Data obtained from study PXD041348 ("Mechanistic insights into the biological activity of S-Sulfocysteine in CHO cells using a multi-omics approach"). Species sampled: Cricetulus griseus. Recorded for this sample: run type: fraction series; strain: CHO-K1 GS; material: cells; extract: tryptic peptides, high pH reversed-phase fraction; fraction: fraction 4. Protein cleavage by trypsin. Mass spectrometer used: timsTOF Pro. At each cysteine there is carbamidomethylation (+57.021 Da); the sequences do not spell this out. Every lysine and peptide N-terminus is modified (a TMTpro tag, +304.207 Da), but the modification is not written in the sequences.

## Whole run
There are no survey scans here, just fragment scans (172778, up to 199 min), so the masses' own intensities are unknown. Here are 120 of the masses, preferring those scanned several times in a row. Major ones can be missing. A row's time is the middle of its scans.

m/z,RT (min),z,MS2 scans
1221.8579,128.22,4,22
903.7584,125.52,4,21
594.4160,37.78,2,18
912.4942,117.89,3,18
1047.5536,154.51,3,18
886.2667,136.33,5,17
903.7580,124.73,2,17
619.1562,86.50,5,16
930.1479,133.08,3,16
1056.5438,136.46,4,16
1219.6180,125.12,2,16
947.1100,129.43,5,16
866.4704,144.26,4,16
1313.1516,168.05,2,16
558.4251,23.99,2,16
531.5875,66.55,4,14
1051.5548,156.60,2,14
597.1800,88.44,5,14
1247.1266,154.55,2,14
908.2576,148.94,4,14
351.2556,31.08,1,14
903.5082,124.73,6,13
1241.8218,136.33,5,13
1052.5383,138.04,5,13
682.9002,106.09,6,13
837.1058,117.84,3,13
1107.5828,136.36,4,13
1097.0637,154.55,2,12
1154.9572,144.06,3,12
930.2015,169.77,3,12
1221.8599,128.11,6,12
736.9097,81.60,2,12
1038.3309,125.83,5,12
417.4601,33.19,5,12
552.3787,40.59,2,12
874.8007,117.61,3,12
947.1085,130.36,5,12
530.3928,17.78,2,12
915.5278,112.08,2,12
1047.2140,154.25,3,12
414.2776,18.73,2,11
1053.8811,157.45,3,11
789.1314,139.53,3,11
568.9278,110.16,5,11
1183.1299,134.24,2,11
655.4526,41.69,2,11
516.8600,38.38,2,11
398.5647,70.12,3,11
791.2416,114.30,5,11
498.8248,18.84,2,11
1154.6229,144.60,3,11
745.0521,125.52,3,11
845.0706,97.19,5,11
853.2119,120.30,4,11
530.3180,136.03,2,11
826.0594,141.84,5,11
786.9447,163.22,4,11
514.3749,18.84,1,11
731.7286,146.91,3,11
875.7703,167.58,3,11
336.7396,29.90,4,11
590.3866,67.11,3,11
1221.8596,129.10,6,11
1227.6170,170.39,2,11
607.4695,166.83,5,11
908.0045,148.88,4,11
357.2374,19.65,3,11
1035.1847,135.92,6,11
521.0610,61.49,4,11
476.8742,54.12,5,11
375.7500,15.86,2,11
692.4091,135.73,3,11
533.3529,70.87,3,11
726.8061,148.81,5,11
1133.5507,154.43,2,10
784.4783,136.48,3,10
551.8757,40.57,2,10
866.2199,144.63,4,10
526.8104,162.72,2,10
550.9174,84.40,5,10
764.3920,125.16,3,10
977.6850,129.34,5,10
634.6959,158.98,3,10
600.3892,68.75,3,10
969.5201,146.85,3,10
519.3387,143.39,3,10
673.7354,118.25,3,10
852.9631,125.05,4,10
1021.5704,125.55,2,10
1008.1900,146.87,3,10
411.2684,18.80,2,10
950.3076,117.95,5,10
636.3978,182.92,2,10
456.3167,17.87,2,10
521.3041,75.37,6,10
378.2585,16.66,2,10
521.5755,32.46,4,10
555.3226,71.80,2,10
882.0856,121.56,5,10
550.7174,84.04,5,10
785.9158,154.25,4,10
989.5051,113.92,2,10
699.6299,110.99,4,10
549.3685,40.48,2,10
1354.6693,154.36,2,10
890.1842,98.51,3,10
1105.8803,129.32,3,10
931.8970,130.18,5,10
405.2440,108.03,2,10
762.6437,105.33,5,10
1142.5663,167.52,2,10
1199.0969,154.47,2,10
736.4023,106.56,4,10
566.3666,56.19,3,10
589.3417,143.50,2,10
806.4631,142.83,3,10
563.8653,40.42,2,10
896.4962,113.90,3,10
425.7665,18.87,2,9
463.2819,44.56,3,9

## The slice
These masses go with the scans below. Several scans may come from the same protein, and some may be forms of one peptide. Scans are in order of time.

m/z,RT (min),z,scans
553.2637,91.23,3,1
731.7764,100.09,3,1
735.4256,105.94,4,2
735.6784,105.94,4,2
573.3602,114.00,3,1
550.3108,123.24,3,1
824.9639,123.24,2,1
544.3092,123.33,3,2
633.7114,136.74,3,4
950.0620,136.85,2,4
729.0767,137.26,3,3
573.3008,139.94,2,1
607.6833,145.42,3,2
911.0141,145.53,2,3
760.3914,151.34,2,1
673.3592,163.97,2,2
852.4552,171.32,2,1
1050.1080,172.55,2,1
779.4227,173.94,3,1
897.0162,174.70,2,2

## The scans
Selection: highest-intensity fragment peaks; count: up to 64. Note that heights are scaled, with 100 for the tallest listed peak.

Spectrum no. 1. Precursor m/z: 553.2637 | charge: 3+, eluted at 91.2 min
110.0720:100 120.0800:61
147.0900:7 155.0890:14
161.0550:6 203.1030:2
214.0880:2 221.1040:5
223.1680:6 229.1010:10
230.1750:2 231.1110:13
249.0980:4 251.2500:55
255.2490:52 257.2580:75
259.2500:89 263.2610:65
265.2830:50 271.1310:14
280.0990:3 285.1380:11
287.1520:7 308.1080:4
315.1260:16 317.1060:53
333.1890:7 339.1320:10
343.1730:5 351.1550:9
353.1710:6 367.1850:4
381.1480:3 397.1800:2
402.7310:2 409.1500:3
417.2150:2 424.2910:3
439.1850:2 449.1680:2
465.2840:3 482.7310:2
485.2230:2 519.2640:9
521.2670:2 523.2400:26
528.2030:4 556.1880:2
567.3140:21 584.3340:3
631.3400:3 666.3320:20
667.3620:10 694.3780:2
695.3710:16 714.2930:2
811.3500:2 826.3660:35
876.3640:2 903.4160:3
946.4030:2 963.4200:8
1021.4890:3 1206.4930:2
Matched peaks:
| m/z | ion |
|---|---|
| 110.0720 | imm. H |
| 120.0800 | imm. F |
| 333.1890 | y3 |
| 381.1480 | internal DQH |
| 424.2910 | a1 |
| 519.2640 | y4 |
| 567.3140 | b2 |
| 666.3320 | y5 |
| 667.3620 | a3 |
| 695.3710 | b3 |
| 826.3660 | y6 |
| 946.4030 | y7-17 |
| 963.4200 | y7 |
| 1206.4930 | y9 |
Candidate: FDQHCFWTGR [99%]
From: Palmitoyltransferase (H671_3g11127, A0A061I683)

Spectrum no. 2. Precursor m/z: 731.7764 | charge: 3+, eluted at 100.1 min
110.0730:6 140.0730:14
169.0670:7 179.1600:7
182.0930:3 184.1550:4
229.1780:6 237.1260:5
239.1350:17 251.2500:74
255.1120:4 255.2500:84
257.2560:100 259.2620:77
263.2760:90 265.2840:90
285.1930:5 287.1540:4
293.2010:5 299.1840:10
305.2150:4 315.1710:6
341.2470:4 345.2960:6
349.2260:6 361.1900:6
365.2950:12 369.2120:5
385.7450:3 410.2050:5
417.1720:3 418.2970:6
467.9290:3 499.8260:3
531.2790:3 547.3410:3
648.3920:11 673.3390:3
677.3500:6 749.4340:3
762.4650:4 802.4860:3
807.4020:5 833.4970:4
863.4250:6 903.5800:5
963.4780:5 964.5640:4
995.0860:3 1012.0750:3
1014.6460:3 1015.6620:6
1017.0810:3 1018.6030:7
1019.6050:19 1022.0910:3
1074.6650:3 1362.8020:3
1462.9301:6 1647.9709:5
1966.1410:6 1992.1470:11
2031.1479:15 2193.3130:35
Matched peaks:
| m/z | ion |
|---|---|
| 305.2150 | intact tag |
| 418.2970 | b1 |
| 499.8260 | y6-17^2+ |
| 547.3410 | b2 |
| 648.3920 | b3 |
| 1015.6620 | y6 |
| 2193.3130 | p |
Candidate: IETIAASSTPTPIRK [55%]
From: Arf-GAP with GTPase, ANK repeat and PH domain-containing protein 3 (Agap3, A0A9J7JZV4), if the peptide is right

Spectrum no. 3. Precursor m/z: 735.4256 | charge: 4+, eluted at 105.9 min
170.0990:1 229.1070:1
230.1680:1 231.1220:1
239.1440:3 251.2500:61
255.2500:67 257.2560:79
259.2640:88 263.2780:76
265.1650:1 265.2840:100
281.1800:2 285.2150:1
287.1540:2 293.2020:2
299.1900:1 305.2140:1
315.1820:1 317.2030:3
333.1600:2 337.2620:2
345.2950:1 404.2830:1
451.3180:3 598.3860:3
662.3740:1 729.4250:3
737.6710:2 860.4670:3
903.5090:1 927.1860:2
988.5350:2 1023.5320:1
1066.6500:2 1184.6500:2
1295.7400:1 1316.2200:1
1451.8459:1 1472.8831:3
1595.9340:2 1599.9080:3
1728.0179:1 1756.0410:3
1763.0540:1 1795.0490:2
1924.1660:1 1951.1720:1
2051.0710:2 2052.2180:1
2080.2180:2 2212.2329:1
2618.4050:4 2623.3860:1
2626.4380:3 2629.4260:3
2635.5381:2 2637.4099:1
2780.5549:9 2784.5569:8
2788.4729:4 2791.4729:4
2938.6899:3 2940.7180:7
Matched peaks:
| m/z | ion |
|---|---|
| 305.2140 | intact tag |
| 404.2830 | b1 |
| 451.3180 | y1 |
| 598.3860 | y2 |
| 729.4250 | y3 |
| 860.4670 | y4 |
| 988.5350 | y5 |
| 1184.6500 | y7 |
| 1599.9080 | y8-17 |
| 1951.1720 | b9 |
| 2938.6899 | p |
Candidate: VNKNEEKPVQMMFK [90%]
From: a variant or close relative of Serpin B6 (LOC100760352, A0A8C2M7B0)

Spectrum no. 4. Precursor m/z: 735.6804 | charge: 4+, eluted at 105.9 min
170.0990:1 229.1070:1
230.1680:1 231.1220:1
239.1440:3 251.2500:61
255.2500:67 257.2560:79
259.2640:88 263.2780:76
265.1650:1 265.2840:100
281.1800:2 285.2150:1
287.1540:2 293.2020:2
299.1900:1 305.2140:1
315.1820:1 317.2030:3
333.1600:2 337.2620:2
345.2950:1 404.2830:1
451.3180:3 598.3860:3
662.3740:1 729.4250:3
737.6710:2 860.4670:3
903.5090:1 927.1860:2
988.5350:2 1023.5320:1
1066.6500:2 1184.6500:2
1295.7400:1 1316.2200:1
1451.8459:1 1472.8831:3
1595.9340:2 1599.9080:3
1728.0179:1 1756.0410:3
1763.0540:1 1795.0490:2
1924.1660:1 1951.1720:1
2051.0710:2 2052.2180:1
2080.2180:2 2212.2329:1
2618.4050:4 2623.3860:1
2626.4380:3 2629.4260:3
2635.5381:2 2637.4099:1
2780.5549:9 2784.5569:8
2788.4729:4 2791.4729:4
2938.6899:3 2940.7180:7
Matched peaks:
| m/z | ion |
|---|---|
| 305.2140 | intact tag |
| 404.2830 | b1 |
| 451.3180 | y1 |
| 598.3860 | y2 |
| 662.3740 | b6^2+ |
| 729.4250 | y3 |
| 860.4670 | y4 |
| 988.5350 | y5 |
| 1184.6500 | y7 |
| 1599.9080 | y8-17 |
| 1756.0410 | b7 |
| 2052.2180 | a10 |
| 2080.2180 | b10 |
Candidate: VNKDEEKPVQMMFK [90%]
From: Serpin B6 (LOC100760352, A0A8C2M7B0)

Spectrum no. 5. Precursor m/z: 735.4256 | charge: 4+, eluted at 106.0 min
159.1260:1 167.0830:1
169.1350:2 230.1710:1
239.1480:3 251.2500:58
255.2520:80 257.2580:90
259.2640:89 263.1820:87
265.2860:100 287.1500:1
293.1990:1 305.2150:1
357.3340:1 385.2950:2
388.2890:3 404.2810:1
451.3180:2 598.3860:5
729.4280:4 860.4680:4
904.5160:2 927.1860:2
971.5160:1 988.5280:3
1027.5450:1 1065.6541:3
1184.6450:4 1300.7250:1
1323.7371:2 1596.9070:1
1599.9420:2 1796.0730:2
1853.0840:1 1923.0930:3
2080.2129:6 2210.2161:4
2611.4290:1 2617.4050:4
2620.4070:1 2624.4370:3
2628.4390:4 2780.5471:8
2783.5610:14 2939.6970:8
The same precursor as scan 3 and at about the same time. Recurring here: scan 3's b1, y1, y2, y3, y4, y5 and y7.
Matched peaks:
| m/z | ion |
|---|---|
| 305.2150 | intact tag |
| 404.2810 | b1 |
| 451.3180 | y1 |
| 598.3860 | y2 |
| 729.4280 | y3 |
| 860.4680 | y4 |
| 988.5280 | y5 |
| 1184.6450 | y7 |
Candidate: VNKNEEKPVQMMFK [90%]
From: a variant or close relative of Serpin B6 (LOC100760352, A0A8C2M7B0)

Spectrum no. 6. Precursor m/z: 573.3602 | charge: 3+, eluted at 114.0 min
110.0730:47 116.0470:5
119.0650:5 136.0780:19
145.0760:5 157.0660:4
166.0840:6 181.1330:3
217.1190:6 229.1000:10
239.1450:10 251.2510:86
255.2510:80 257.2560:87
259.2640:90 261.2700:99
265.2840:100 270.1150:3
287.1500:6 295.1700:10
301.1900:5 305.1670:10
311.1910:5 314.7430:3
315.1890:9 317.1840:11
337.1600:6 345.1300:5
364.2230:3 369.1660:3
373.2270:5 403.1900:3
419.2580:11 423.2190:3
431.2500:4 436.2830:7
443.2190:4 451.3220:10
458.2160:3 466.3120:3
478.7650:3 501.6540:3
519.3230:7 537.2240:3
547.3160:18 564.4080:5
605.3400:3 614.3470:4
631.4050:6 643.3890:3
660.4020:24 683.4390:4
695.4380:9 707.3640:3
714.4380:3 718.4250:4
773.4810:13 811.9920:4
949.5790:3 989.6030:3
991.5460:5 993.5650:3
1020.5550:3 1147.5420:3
Matched peaks:
| m/z | ion |
|---|---|
| 110.0730 | imm. H |
| 419.2580 | b1 |
| 451.3220 | y1 |
| 519.3230 | a2 |
| 547.3160 | b2 |
| 564.4080 | y2 |
| 660.4020 | b3 |
| 695.4380 | y3 |
| 773.4810 | b4 |
Candidate: NQLIIHMLK [99%]
From: Palmitoyltransferase (H671_3g11127, A0A061I683)

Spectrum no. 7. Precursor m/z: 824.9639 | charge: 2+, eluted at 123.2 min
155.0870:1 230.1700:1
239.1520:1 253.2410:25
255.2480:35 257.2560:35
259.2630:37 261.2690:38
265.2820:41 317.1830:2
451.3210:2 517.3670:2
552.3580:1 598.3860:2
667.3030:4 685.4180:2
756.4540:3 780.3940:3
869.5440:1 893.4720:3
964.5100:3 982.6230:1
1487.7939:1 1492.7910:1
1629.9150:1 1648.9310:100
Matched peaks:
| m/z | ion |
|---|---|
| 451.3210 | y1 |
| 598.3860 | y2 |
| 667.3030 | b3 |
| 685.4180 | y3 |
| 756.4540 | y4 |
| 780.3940 | b4 |
| 869.5440 | y5 |
| 893.4720 | b5 |
| 964.5100 | b6 |
| 982.6230 | y6 |
| 1648.9310 | p |
Candidate: SCDLLASFK [90%]
From: Serpin B6 (LOC100760352, A0A8C2M7B0)

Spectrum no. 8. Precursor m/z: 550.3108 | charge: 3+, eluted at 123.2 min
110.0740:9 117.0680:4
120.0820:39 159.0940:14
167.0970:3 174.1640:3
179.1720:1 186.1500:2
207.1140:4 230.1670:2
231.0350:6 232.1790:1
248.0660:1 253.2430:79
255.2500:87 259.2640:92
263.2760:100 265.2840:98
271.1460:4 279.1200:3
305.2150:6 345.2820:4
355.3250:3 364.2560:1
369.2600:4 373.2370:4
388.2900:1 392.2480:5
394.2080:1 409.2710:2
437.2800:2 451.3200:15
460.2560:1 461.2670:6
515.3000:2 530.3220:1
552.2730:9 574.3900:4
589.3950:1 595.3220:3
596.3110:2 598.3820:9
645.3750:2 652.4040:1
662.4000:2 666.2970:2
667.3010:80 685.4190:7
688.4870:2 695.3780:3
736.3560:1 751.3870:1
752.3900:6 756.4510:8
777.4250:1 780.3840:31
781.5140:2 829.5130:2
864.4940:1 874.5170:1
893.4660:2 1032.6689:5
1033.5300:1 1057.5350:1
The same neutral mass as scan 7, in a different charge state and at about the same time. The peaks in common include that scan's b3, b4, b5, y1, y2, y3 and y4.
Matched peaks:
| m/z | ion |
|---|---|
| 120.0820 | imm. F |
| 305.2150 | intact tag |
| 364.2560 | a1 |
| 392.2480 | b1 |
| 451.3200 | y1 |
| 552.2730 | b2 |
| 598.3820 | y2 |
| 667.3010 | b3 |
| 685.4190 | y3 |
| 752.3900 | a4 |
| 756.4510 | y4 |
| 780.3840 | b4 |
| 893.4660 | b5 |
| 1033.5300 | b7-18 |
Candidate: SCDLLASFK [99%]
From: Serpin B6 (LOC100760352, A0A8C2M7B0)

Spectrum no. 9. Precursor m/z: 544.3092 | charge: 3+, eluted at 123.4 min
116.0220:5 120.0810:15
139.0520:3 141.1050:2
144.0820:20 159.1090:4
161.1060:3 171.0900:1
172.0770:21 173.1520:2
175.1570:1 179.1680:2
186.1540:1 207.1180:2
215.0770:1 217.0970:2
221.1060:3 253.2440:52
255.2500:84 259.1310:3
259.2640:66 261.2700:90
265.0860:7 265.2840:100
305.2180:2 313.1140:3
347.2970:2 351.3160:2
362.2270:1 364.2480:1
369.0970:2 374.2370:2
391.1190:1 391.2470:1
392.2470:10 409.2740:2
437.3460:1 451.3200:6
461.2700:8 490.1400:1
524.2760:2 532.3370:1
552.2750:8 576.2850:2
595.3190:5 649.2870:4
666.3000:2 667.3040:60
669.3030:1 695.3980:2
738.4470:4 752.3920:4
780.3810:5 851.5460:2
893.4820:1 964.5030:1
Against scan 8, this peptide measures about 18.00 Da lighter. Recurring here: that scan's b1, b2, b3, b4, b5 and y1. Moved by the same mass: that scan's y4 to 738.4470.
Matched peaks:
| m/z | ion |
|---|---|
| 120.0810 | imm. F |
| 364.2480 | a1 |
| 392.2470 | b1 |
| 451.3200 | y1 |
| 524.2760 | a2 |
| 552.2750 | b2 |
| 649.2870 | b3-18 |
| 667.3040 | b3 |
| 738.4470 | y4 |
| 752.3920 | a4 |
| 780.3810 | b4 |
| 851.5460 | y5 |
| 893.4820 | b5 |
| 964.5030 | b6 |
Candidate: SCDLLAS[-18.0106]FK [85%]
From: Serpin B6 (LOC100760352, A0A8C2M7B0)

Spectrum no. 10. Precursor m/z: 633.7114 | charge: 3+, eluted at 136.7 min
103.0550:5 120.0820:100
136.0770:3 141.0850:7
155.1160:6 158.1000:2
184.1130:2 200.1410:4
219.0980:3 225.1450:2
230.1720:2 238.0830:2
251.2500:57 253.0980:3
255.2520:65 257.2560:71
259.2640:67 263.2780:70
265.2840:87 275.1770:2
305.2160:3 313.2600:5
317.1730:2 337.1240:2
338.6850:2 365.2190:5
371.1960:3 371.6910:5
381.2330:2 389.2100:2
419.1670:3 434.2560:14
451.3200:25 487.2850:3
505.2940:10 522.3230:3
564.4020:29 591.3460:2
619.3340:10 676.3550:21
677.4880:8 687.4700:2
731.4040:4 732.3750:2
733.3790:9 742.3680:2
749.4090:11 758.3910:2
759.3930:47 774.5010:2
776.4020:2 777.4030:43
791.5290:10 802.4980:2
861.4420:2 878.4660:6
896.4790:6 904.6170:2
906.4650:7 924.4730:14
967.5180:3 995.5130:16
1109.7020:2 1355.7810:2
Matched peaks:
| m/z | ion |
|---|---|
| 120.0820 | imm. F |
| 305.2160 | intact tag |
| 434.2560 | b1 |
| 451.3200 | y1 |
| 487.2850 | b2-18 |
| 505.2940 | b2 |
| 564.4020 | y2 |
| 591.3460 | a3 |
| 619.3340 | b3 |
| 676.3550 | b4 |
| 677.4880 | y3 |
| 749.4090 | a5 |
| 759.3930 | b5-18 |
| 774.5010 | y4-17 |
| 777.4030 | b5 |
| 791.5290 | y4 |
| 896.4790 | a6 |
| 904.6170 | y5 |
| 906.4650 | b6-18 |
| 924.4730 | b6 |
| 967.5180 | a7 |
| 995.5130 | b7 |
Candidate: EANGTFALNLLK [99%]
From: Serpin B6 (LOC100760352, A0A8C2M7B0)

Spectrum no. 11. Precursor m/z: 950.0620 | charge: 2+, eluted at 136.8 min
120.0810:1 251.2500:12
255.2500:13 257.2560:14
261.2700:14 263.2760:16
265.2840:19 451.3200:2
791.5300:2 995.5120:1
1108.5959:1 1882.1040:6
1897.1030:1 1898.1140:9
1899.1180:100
Same neutral mass as scan 10, in a different charge state and at about the same time. The peaks in common include scan 10's b7, y1 and y4.
Matched peaks:
| m/z | ion |
|---|---|
| 120.0810 | imm. F |
| 451.3200 | y1 |
| 791.5300 | y4 |
| 995.5120 | b7 |
| 1108.5959 | b8 |
| 1899.1180 | p |
Candidate: EANGTFALNLLK [90%]
From: Serpin B6 (LOC100760352, A0A8C2M7B0)

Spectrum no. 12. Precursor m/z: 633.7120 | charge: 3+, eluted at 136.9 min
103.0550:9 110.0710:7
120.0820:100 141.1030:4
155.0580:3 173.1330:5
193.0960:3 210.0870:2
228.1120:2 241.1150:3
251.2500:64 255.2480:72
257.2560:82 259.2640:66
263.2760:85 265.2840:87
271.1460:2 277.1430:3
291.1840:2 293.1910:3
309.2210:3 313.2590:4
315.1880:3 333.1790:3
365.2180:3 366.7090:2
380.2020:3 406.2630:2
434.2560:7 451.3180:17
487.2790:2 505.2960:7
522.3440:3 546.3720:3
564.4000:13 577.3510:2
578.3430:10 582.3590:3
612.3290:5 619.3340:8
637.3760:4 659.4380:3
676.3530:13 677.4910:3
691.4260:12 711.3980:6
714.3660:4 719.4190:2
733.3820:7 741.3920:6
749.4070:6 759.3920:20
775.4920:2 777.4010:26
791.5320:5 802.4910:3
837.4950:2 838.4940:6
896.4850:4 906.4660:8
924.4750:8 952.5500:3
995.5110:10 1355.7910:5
Same precursor as scan 10 and at about the same time. The peaks in common include that scan's b4, b5, b6, b7, y1, y2, y3 and y4.
Matched peaks:
| m/z | ion |
|---|---|
| 120.0820 | imm. F |
| 406.2630 | a1 |
| 434.2560 | b1 |
| 451.3180 | y1 |
| 487.2790 | b2-18 |
| 505.2960 | b2 |
| 564.4000 | y2 |
| 619.3340 | b3 |
| 676.3530 | b4 |
| 677.4910 | y3 |
| 749.4070 | a5 |
| 759.3920 | b5-18 |
| 777.4010 | b5 |
| 791.5320 | y4 |
| 906.4660 | b6-18 |
| 924.4750 | b6 |
| 995.5110 | b7 |
Candidate: EANGTFALNLLK [99%]
From: Serpin B6 (LOC100760352, A0A8C2M7B0)
Probably co-isolated: SSVLFLNSLDAK (3+, m/z 634.71): b3 578.3430, b4 691.4260, y5 837.4950, b5 838.4940

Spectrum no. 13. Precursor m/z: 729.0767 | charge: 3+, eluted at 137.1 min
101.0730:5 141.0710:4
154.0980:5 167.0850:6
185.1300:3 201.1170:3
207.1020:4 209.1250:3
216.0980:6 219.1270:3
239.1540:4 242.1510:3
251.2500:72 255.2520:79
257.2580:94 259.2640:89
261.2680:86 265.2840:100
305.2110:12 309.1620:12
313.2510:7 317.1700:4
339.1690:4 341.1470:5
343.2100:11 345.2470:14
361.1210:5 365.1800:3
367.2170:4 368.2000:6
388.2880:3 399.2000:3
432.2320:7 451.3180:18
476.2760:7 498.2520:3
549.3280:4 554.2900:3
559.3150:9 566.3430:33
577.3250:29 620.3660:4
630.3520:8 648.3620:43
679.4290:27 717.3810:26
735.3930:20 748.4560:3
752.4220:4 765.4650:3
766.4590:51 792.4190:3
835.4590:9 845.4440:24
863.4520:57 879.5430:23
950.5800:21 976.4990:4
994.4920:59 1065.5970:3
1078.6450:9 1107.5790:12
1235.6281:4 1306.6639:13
Matched peaks:
| m/z | ion |
|---|---|
| 216.0980 | internal NT |
| 242.1510 | internal IQ |
| 305.2110 | intact tag |
| 451.3180 | y1 |
| 476.2760 | b2 |
| 549.3280 | a3 |
| 559.3150 | b3-18 |
| 566.3430 | y2 |
| 577.3250 | b3 |
| 620.3660 | a4 |
| 630.3520 | b4-18 |
| 648.3620 | b4 |
| 679.4290 | y3 |
| 717.3810 | b5-18 |
| 735.3930 | b5 |
| 748.4560 | y4-18 |
| 766.4590 | y4 |
| 835.4590 | a6 |
| 845.4440 | b6-18 |
| 863.4520 | b6 |
| 879.5430 | y5 |
| 950.5800 | y6 |
| 994.4920 | b7 |
| 1078.6450 | y7 |
| 1107.5790 | b8 |
| 1235.6281 | b9 |
| 1306.6639 | b10 |
Candidate: GNTASQMIQALSLDK [99%]
From: Serpin B6 (LOC100760352, A0A8C2M7B0)

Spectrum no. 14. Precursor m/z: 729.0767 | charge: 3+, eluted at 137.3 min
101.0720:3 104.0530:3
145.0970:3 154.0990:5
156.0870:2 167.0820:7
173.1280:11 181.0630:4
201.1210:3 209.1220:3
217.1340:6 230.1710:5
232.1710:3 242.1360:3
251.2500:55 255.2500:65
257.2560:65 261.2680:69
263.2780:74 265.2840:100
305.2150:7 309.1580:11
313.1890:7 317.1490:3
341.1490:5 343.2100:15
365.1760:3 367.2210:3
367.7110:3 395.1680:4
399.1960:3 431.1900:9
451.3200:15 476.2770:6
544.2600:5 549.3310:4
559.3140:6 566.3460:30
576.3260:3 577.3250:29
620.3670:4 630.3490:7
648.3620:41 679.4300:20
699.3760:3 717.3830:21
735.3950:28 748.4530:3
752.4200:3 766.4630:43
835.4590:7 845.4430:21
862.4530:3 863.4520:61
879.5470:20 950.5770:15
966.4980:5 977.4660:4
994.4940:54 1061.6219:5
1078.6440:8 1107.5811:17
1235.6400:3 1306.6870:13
The same precursor as scan 13 and at about the same time. The peaks in common include that scan's b10, y1, y2, y3, y4, y5, y6 and y7.
Matched peaks:
| m/z | ion |
|---|---|
| 101.0720 | imm. Q |
| 104.0530 | imm. M |
| 305.2150 | intact tag |
| 313.1890 | internal IQA |
| 451.3200 | y1 |
| 476.2770 | b2 |
| 549.3310 | a3 |
| 559.3140 | b3-18 |
| 566.3460 | y2 |
| 577.3250 | b3 |
| 620.3670 | a4 |
| 630.3490 | b4-18 |
| 648.3620 | b4 |
| 679.4300 | y3 |
| 717.3830 | b5-18 |
| 735.3950 | b5 |
| 748.4530 | y4-18 |
| 766.4630 | y4 |
| 835.4590 | a6 |
| 845.4430 | b6-18 |
| 863.4520 | b6 |
| 879.5470 | y5 |
| 950.5770 | y6 |
| 966.4980 | a7 |
| 977.4660 | b7-17 |
| 994.4940 | b7 |
| 1061.6219 | y7-17 |
| 1078.6440 | y7 |
| 1107.5811 | b8 |
| 1235.6400 | b9 |
| 1306.6870 | b10 |
Candidate: GNTASQMIQALSLDK [99%]
From: Serpin B6 (LOC100760352, A0A8C2M7B0)

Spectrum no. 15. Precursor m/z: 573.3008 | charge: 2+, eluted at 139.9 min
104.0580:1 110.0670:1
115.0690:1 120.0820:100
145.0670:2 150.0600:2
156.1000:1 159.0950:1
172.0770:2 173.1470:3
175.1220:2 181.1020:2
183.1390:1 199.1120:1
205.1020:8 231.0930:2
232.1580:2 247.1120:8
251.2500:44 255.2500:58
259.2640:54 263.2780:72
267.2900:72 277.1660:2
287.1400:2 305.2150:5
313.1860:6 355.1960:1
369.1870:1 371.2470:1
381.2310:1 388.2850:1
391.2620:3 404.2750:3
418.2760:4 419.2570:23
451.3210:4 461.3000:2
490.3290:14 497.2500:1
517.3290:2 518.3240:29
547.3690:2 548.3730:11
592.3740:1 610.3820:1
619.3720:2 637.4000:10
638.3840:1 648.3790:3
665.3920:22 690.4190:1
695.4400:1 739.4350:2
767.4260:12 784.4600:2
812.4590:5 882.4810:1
Matched peaks:
| m/z | ion |
|---|---|
| 120.0820 | imm. F |
| 150.0600 | y1 |
| 247.1120 | y2 |
| 305.2150 | intact tag |
| 391.2620 | a1 |
| 419.2570 | b1 |
| 490.3290 | a2 |
| 518.3240 | b2 |
| 637.4000 | a3 |
| 665.3920 | b3 |
| 812.4590 | b4 |
Candidate: NVFFSPM [98%]
From: Serpin B6 (LOC100760352, A0A8C2M7B0)

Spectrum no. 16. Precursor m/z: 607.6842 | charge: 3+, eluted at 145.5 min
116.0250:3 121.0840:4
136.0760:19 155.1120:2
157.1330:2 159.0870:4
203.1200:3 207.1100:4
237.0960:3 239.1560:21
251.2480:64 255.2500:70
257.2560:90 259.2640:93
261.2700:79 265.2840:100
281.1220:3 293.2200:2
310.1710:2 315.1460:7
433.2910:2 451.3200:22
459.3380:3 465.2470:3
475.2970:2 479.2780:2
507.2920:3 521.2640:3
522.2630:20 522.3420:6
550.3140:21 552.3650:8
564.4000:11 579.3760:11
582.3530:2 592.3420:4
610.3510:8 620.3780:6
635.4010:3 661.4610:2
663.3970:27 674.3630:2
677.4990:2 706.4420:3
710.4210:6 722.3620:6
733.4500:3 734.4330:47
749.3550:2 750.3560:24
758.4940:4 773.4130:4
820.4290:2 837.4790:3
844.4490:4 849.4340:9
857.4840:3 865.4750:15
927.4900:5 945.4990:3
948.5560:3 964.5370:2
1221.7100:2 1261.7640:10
Matched peaks:
| m/z | ion |
|---|---|
| 451.3200 | y1 |
| 479.2780 | b2 |
| 550.3140 | b3 |
| 579.3760 | y3 |
| 635.4010 | a4 |
| 663.3970 | b4 |
| 706.4420 | a5 |
| 710.4210 | y4 |
| 734.4330 | b5 |
| 837.4790 | a6 |
| 857.4840 | y5 |
| 865.4750 | b6 |
| 964.5370 | b7 |
Candidate: SSALAMVFMGAK [90%]
From: Serpin B6 (LOC100760352, A0A8C2M7B0)

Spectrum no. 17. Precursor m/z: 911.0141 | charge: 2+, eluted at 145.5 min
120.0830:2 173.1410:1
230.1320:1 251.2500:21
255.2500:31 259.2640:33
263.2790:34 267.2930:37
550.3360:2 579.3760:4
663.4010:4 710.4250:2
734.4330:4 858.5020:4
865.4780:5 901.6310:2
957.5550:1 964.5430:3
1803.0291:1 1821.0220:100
The same neutral mass as scan 16, in a different charge state and at about the same time. Shared peaks include that scan's b4, b5, b6, b7, y3 and y4.
Matched peaks:
| m/z | ion |
|---|---|
| 120.0830 | imm. F |
| 579.3760 | y3 |
| 663.4010 | b4 |
| 710.4250 | y4 |
| 734.4330 | b5 |
| 865.4780 | b6 |
| 964.5430 | b7 |
| 1821.0220 | p |
Candidate: SSALAMVFMGAK [90%]
From: Serpin B6 (LOC100760352, A0A8C2M7B0)

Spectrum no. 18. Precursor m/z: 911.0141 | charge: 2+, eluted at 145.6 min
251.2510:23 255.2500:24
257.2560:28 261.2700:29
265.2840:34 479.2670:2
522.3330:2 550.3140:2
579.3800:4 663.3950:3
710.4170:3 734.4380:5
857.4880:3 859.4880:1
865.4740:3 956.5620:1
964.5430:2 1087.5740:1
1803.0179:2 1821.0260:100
The same precursor as scan 17 and at about the same time. Shared peaks include scan 17's b4, b5, b6, b7, y3 and y4.
Matched peaks:
| m/z | ion |
|---|---|
| 550.3140 | b3 |
| 579.3800 | y3 |
| 663.3950 | b4 |
| 710.4170 | y4 |
| 734.4380 | b5 |
| 857.4880 | y5 |
| 865.4740 | b6 |
| 956.5620 | y6 |
| 964.5430 | b7 |
| 1821.0260 | p |
Candidate: SSALAMVFMGAK [90%]
From: Serpin B6 (LOC100760352, A0A8C2M7B0)

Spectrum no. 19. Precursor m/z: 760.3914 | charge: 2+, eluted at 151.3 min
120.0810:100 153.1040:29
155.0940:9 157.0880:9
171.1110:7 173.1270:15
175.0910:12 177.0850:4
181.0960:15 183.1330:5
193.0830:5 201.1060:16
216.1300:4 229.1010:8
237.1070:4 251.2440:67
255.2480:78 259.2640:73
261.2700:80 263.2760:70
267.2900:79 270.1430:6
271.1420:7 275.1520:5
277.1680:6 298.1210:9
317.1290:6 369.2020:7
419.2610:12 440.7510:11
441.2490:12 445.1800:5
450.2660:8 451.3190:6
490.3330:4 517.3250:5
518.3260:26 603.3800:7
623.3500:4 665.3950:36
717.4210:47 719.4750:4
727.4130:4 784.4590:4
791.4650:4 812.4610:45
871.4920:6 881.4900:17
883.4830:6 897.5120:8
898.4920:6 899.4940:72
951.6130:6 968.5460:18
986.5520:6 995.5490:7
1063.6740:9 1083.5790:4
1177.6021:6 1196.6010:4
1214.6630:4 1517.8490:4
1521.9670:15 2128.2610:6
Against scan 15, this peptide measures about 374.18 Da heavier. Recurring here: scan 15's b1, b2, b3 and b4.
Matched peaks:
| m/z | ion |
|---|---|
| 120.0810 | imm. F |
| 193.0830 | y2 |
| 419.2610 | b1 |
| 490.3330 | a2 |
| 518.3260 | b2 |
| 665.3950 | b3 |
| 812.4610 | b4 |
| 881.4900 | b5-18 |
| 899.4940 | b5 |
| 1196.6010 | b8-18 |
Candidate: NVFFSPMSISS [98%]
From: Serpin B6 (LOC100760352, A0A8C2M7B0)

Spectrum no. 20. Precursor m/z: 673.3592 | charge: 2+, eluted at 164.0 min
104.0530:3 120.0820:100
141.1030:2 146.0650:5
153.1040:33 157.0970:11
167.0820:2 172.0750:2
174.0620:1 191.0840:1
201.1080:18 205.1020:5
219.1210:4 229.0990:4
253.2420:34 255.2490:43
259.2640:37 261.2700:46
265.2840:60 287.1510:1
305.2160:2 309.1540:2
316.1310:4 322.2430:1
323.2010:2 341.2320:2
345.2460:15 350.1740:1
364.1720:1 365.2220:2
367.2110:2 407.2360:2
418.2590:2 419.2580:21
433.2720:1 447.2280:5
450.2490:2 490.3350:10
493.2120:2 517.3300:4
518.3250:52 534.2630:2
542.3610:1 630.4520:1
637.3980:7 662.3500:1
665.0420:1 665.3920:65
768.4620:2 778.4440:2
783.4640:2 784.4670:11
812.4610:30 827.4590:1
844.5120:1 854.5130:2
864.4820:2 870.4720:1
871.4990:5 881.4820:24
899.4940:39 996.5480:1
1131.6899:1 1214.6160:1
Against scan 19, this peptide measures about 174.06 Da lighter. Recurring here: scan 19's b1, b2, b3, b4 and b5.
Matched peaks:
| m/z | ion |
|---|---|
| 104.0530 | imm. M |
| 120.0820 | imm. F |
| 229.0990 | internal PM |
| 305.2160 | intact tag |
| 316.1310 | internal SPM |
| 350.1740 | y3 |
| 419.2580 | b1 |
| 447.2280 | y4 |
| 490.3350 | a2 |
| 518.3250 | b2 |
| 534.2630 | y5 |
| 637.3980 | a3 |
| 665.3920 | b3 |
| 784.4670 | a4 |
| 812.4610 | b4 |
| 871.4990 | a5 |
| 881.4820 | b5-18 |
| 899.4940 | b5 |
| 996.5480 | b6 |
| 1214.6160 | b8 |
Candidate: NVFFSPMSI [99%]
From: Serpin B6 (LOC100760352, A0A8C2M7B0)

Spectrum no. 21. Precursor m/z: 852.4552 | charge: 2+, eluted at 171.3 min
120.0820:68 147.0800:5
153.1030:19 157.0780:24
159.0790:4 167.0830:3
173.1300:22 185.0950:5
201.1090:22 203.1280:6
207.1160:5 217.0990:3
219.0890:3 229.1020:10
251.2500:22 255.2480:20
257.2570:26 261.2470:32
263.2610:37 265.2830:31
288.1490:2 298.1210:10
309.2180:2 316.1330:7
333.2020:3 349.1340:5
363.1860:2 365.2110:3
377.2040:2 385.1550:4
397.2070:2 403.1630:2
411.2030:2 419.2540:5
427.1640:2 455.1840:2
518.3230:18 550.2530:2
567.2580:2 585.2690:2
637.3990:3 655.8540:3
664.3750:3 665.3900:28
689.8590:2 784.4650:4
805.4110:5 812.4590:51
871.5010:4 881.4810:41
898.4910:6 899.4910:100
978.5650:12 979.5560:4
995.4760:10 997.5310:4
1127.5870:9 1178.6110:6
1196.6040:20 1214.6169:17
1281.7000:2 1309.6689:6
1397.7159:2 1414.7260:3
Against scan 19, the neutral mass is about 184.13 Da heavier. Shared peaks include scan 19's b1, b2, b3, b4 and b5. Moved by the same mass: scan 19's y2 to 377.2040 (y4 here).
Matched peaks:
| m/z | ion |
|---|---|
| 120.0820 | imm. F |
| 298.1210 | internal SPM-18 |
| 316.1330 | internal SPM |
| 377.2040 | y4 |
| 403.1630 | internal SPMS |
| 419.2540 | b1 |
| 518.3230 | b2 |
| 637.3990 | a3 |
| 665.3900 | b3 |
| 784.4650 | a4 |
| 805.4110 | y8 |
| 812.4590 | b4 |
| 871.5010 | a5 |
| 881.4810 | b5-18 |
| 899.4910 | b5 |
| 1127.5870 | b7 |
| 1196.6040 | b8-18 |
| 1214.6169 | b8 |
| 1309.6689 | b9-18 |
| 1397.7159 | b10-17 |
| 1414.7260 | b10 |
Candidate: NVFFSPMSISSAL [99%]
From: Serpin B6 (LOC100760352, A0A8C2M7B0)

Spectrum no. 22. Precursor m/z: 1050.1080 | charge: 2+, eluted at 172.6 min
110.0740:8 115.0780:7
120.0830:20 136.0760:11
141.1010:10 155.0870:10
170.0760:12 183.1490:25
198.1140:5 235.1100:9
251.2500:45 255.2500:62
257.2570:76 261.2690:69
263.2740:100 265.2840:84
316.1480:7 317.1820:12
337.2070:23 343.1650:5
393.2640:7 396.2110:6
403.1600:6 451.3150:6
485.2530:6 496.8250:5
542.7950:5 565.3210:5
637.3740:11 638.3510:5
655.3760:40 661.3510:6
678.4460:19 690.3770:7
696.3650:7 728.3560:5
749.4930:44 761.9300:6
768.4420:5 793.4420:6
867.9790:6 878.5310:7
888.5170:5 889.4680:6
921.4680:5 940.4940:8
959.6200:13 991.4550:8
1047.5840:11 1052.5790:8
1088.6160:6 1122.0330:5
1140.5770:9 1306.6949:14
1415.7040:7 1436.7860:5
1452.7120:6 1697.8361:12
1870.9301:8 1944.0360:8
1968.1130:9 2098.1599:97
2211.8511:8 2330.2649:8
Matched peaks:
| m/z | ion |
|---|---|
| 120.0830 | imm. F |
| 638.3510 | y6-17 |
| 655.3760 | y6 |
| 678.4460 | b3 |
| 749.4930 | b4 |
| 959.6200 | b6 |
| 1140.5770 | y11 |
| 1968.1130 | b16 |
Candidate: LFLAPLPSSDVPLGQQL [50%]
From: Arf-GAP with GTPase, ANK repeat and PH domain-containing protein 3 (Agap3, A0A9J7JZV4), if the peptide is right

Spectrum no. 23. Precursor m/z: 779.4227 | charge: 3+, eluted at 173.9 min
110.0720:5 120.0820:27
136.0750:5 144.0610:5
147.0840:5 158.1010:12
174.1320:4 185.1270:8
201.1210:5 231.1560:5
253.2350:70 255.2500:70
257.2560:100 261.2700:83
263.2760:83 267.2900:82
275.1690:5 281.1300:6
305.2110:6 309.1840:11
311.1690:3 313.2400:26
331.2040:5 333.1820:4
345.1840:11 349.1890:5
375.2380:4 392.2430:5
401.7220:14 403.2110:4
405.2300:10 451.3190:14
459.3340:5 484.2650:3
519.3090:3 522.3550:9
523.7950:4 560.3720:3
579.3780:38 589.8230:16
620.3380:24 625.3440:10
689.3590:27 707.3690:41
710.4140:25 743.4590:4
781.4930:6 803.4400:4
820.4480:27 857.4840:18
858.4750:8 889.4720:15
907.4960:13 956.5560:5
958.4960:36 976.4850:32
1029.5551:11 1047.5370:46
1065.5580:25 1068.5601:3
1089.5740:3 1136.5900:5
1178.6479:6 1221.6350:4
Against scan 16, the neutral mass is about 515.22 Da heavier. Recurring here: scan 16's y1, y3, y4 and y5.
Matched peaks:
| m/z | ion |
|---|---|
| 120.0820 | imm. F |
| 305.2110 | intact tag |
| 392.2430 | b1 |
| 451.3190 | y1 |
| 522.3550 | y2 |
| 579.3780 | y3 |
| 620.3380 | b3 |
| 689.3590 | b4-18 |
| 707.3690 | b4 |
| 710.4140 | y4 |
| 820.4480 | b5 |
| 857.4840 | y5 |
| 889.4720 | b6-18 |
| 907.4960 | b6 |
| 956.5560 | y6 |
| 1047.5370 | b8-18 |
| 1065.5580 | b8 |
| 1178.6479 | b9 |
Candidate: SPMSISSALAMVFMGAK [99%]
From: Serpin B6 (LOC100760352, A0A8C2M7B0)

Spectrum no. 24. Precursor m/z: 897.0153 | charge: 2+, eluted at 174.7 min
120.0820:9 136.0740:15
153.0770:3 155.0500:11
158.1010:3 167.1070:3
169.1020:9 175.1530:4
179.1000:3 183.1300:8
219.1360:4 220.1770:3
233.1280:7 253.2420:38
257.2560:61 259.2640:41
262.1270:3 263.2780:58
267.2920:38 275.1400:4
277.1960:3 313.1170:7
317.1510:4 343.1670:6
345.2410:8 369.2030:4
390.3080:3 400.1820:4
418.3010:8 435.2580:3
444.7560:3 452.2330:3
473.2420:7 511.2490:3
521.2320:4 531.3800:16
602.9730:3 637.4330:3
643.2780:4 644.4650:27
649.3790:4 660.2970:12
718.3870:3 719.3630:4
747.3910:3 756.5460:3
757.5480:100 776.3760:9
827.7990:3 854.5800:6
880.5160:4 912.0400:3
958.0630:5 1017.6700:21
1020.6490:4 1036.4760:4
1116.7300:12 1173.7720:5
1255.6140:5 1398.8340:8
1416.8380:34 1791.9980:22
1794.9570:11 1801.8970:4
Matched peaks:
| m/z | ion |
|---|---|
| 136.0740 | imm. Y |
| 390.3080 | a1 |
| 400.1820 | internal VGNE |
| 418.3010 | b1 |
| 531.3800 | b2 |
| 644.4650 | b3 |
| 660.2970 | internal PYVGNE |
| 757.5480 | b4 |
| 1017.6700 | b6 |
| 1036.4760 | y9 |
| 1116.7300 | b7 |
| 1173.7720 | b8 |
| 1398.8340 | b10-18 |
| 1416.8380 | b10 |
Candidate: ILLLPYVGNELNM [99%]
From: Serpin B6 (LOC100760352, A0A8C2M7B0)

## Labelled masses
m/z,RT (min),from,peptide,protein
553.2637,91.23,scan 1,FDQHCFWTGR,Palmitoyltransferase (A0A061I683)
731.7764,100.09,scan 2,IETIAASSTPTPIRK (uncertain),"Agap3, if the peptide is right"
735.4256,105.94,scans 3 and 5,VNKNEEKPVQMMFK,a variant or close relative of Serpin B6 (A0A8C2M7B0)
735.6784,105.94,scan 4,VNKDEEKPVQMMFK,Serpin B6 (A0A8C2M7B0)
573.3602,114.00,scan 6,NQLIIHMLK,Palmitoyltransferase (A0A061I683)
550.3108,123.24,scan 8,SCDLLASFK,Serpin B6 (A0A8C2M7B0)
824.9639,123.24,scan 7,SCDLLASFK,Serpin B6 (A0A8C2M7B0)
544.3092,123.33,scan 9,SCDLLAS[-18.0106]FK,Serpin B6 (A0A8C2M7B0)
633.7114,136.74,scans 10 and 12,EANGTFALNLLK,Serpin B6 (A0A8C2M7B0)
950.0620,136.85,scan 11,EANGTFALNLLK,Serpin B6 (A0A8C2M7B0)
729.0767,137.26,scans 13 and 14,GNTASQMIQALSLDK,Serpin B6 (A0A8C2M7B0)
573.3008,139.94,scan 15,NVFFSPM,Serpin B6 (A0A8C2M7B0)
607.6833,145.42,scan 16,SSALAMVFMGAK,Serpin B6 (A0A8C2M7B0)
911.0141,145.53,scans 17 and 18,SSALAMVFMGAK,Serpin B6 (A0A8C2M7B0)
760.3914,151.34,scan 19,NVFFSPMSISS,Serpin B6 (A0A8C2M7B0)
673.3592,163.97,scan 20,NVFFSPMSI,Serpin B6 (A0A8C2M7B0)
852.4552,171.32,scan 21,NVFFSPMSISSAL,Serpin B6 (A0A8C2M7B0)
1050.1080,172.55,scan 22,LFLAPLPSSDVPLGQQL (only a guess),"Agap3, if the peptide is right"
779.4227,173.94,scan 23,SPMSISSALAMVFMGAK,Serpin B6 (A0A8C2M7B0)
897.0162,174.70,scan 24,ILLLPYVGNELNM,Serpin B6 (A0A8C2M7B0)

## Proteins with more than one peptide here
- Scans 1 and 6: 2 peptides of Palmitoyltransferase (H671_3g11127, A0A061I683). These scans cover residues 337-345 and 489-498 of its 659 residues.
- Scans 3, 4, 5, 7, 8, 9, 10, 11, 12, 13, 14, 15, 16, 17, 18, 19, 20, 21, 23 and 24: 12 peptides of Serpin B6 (LOC100760352, A0A8C2M7B0) or of its close relatives.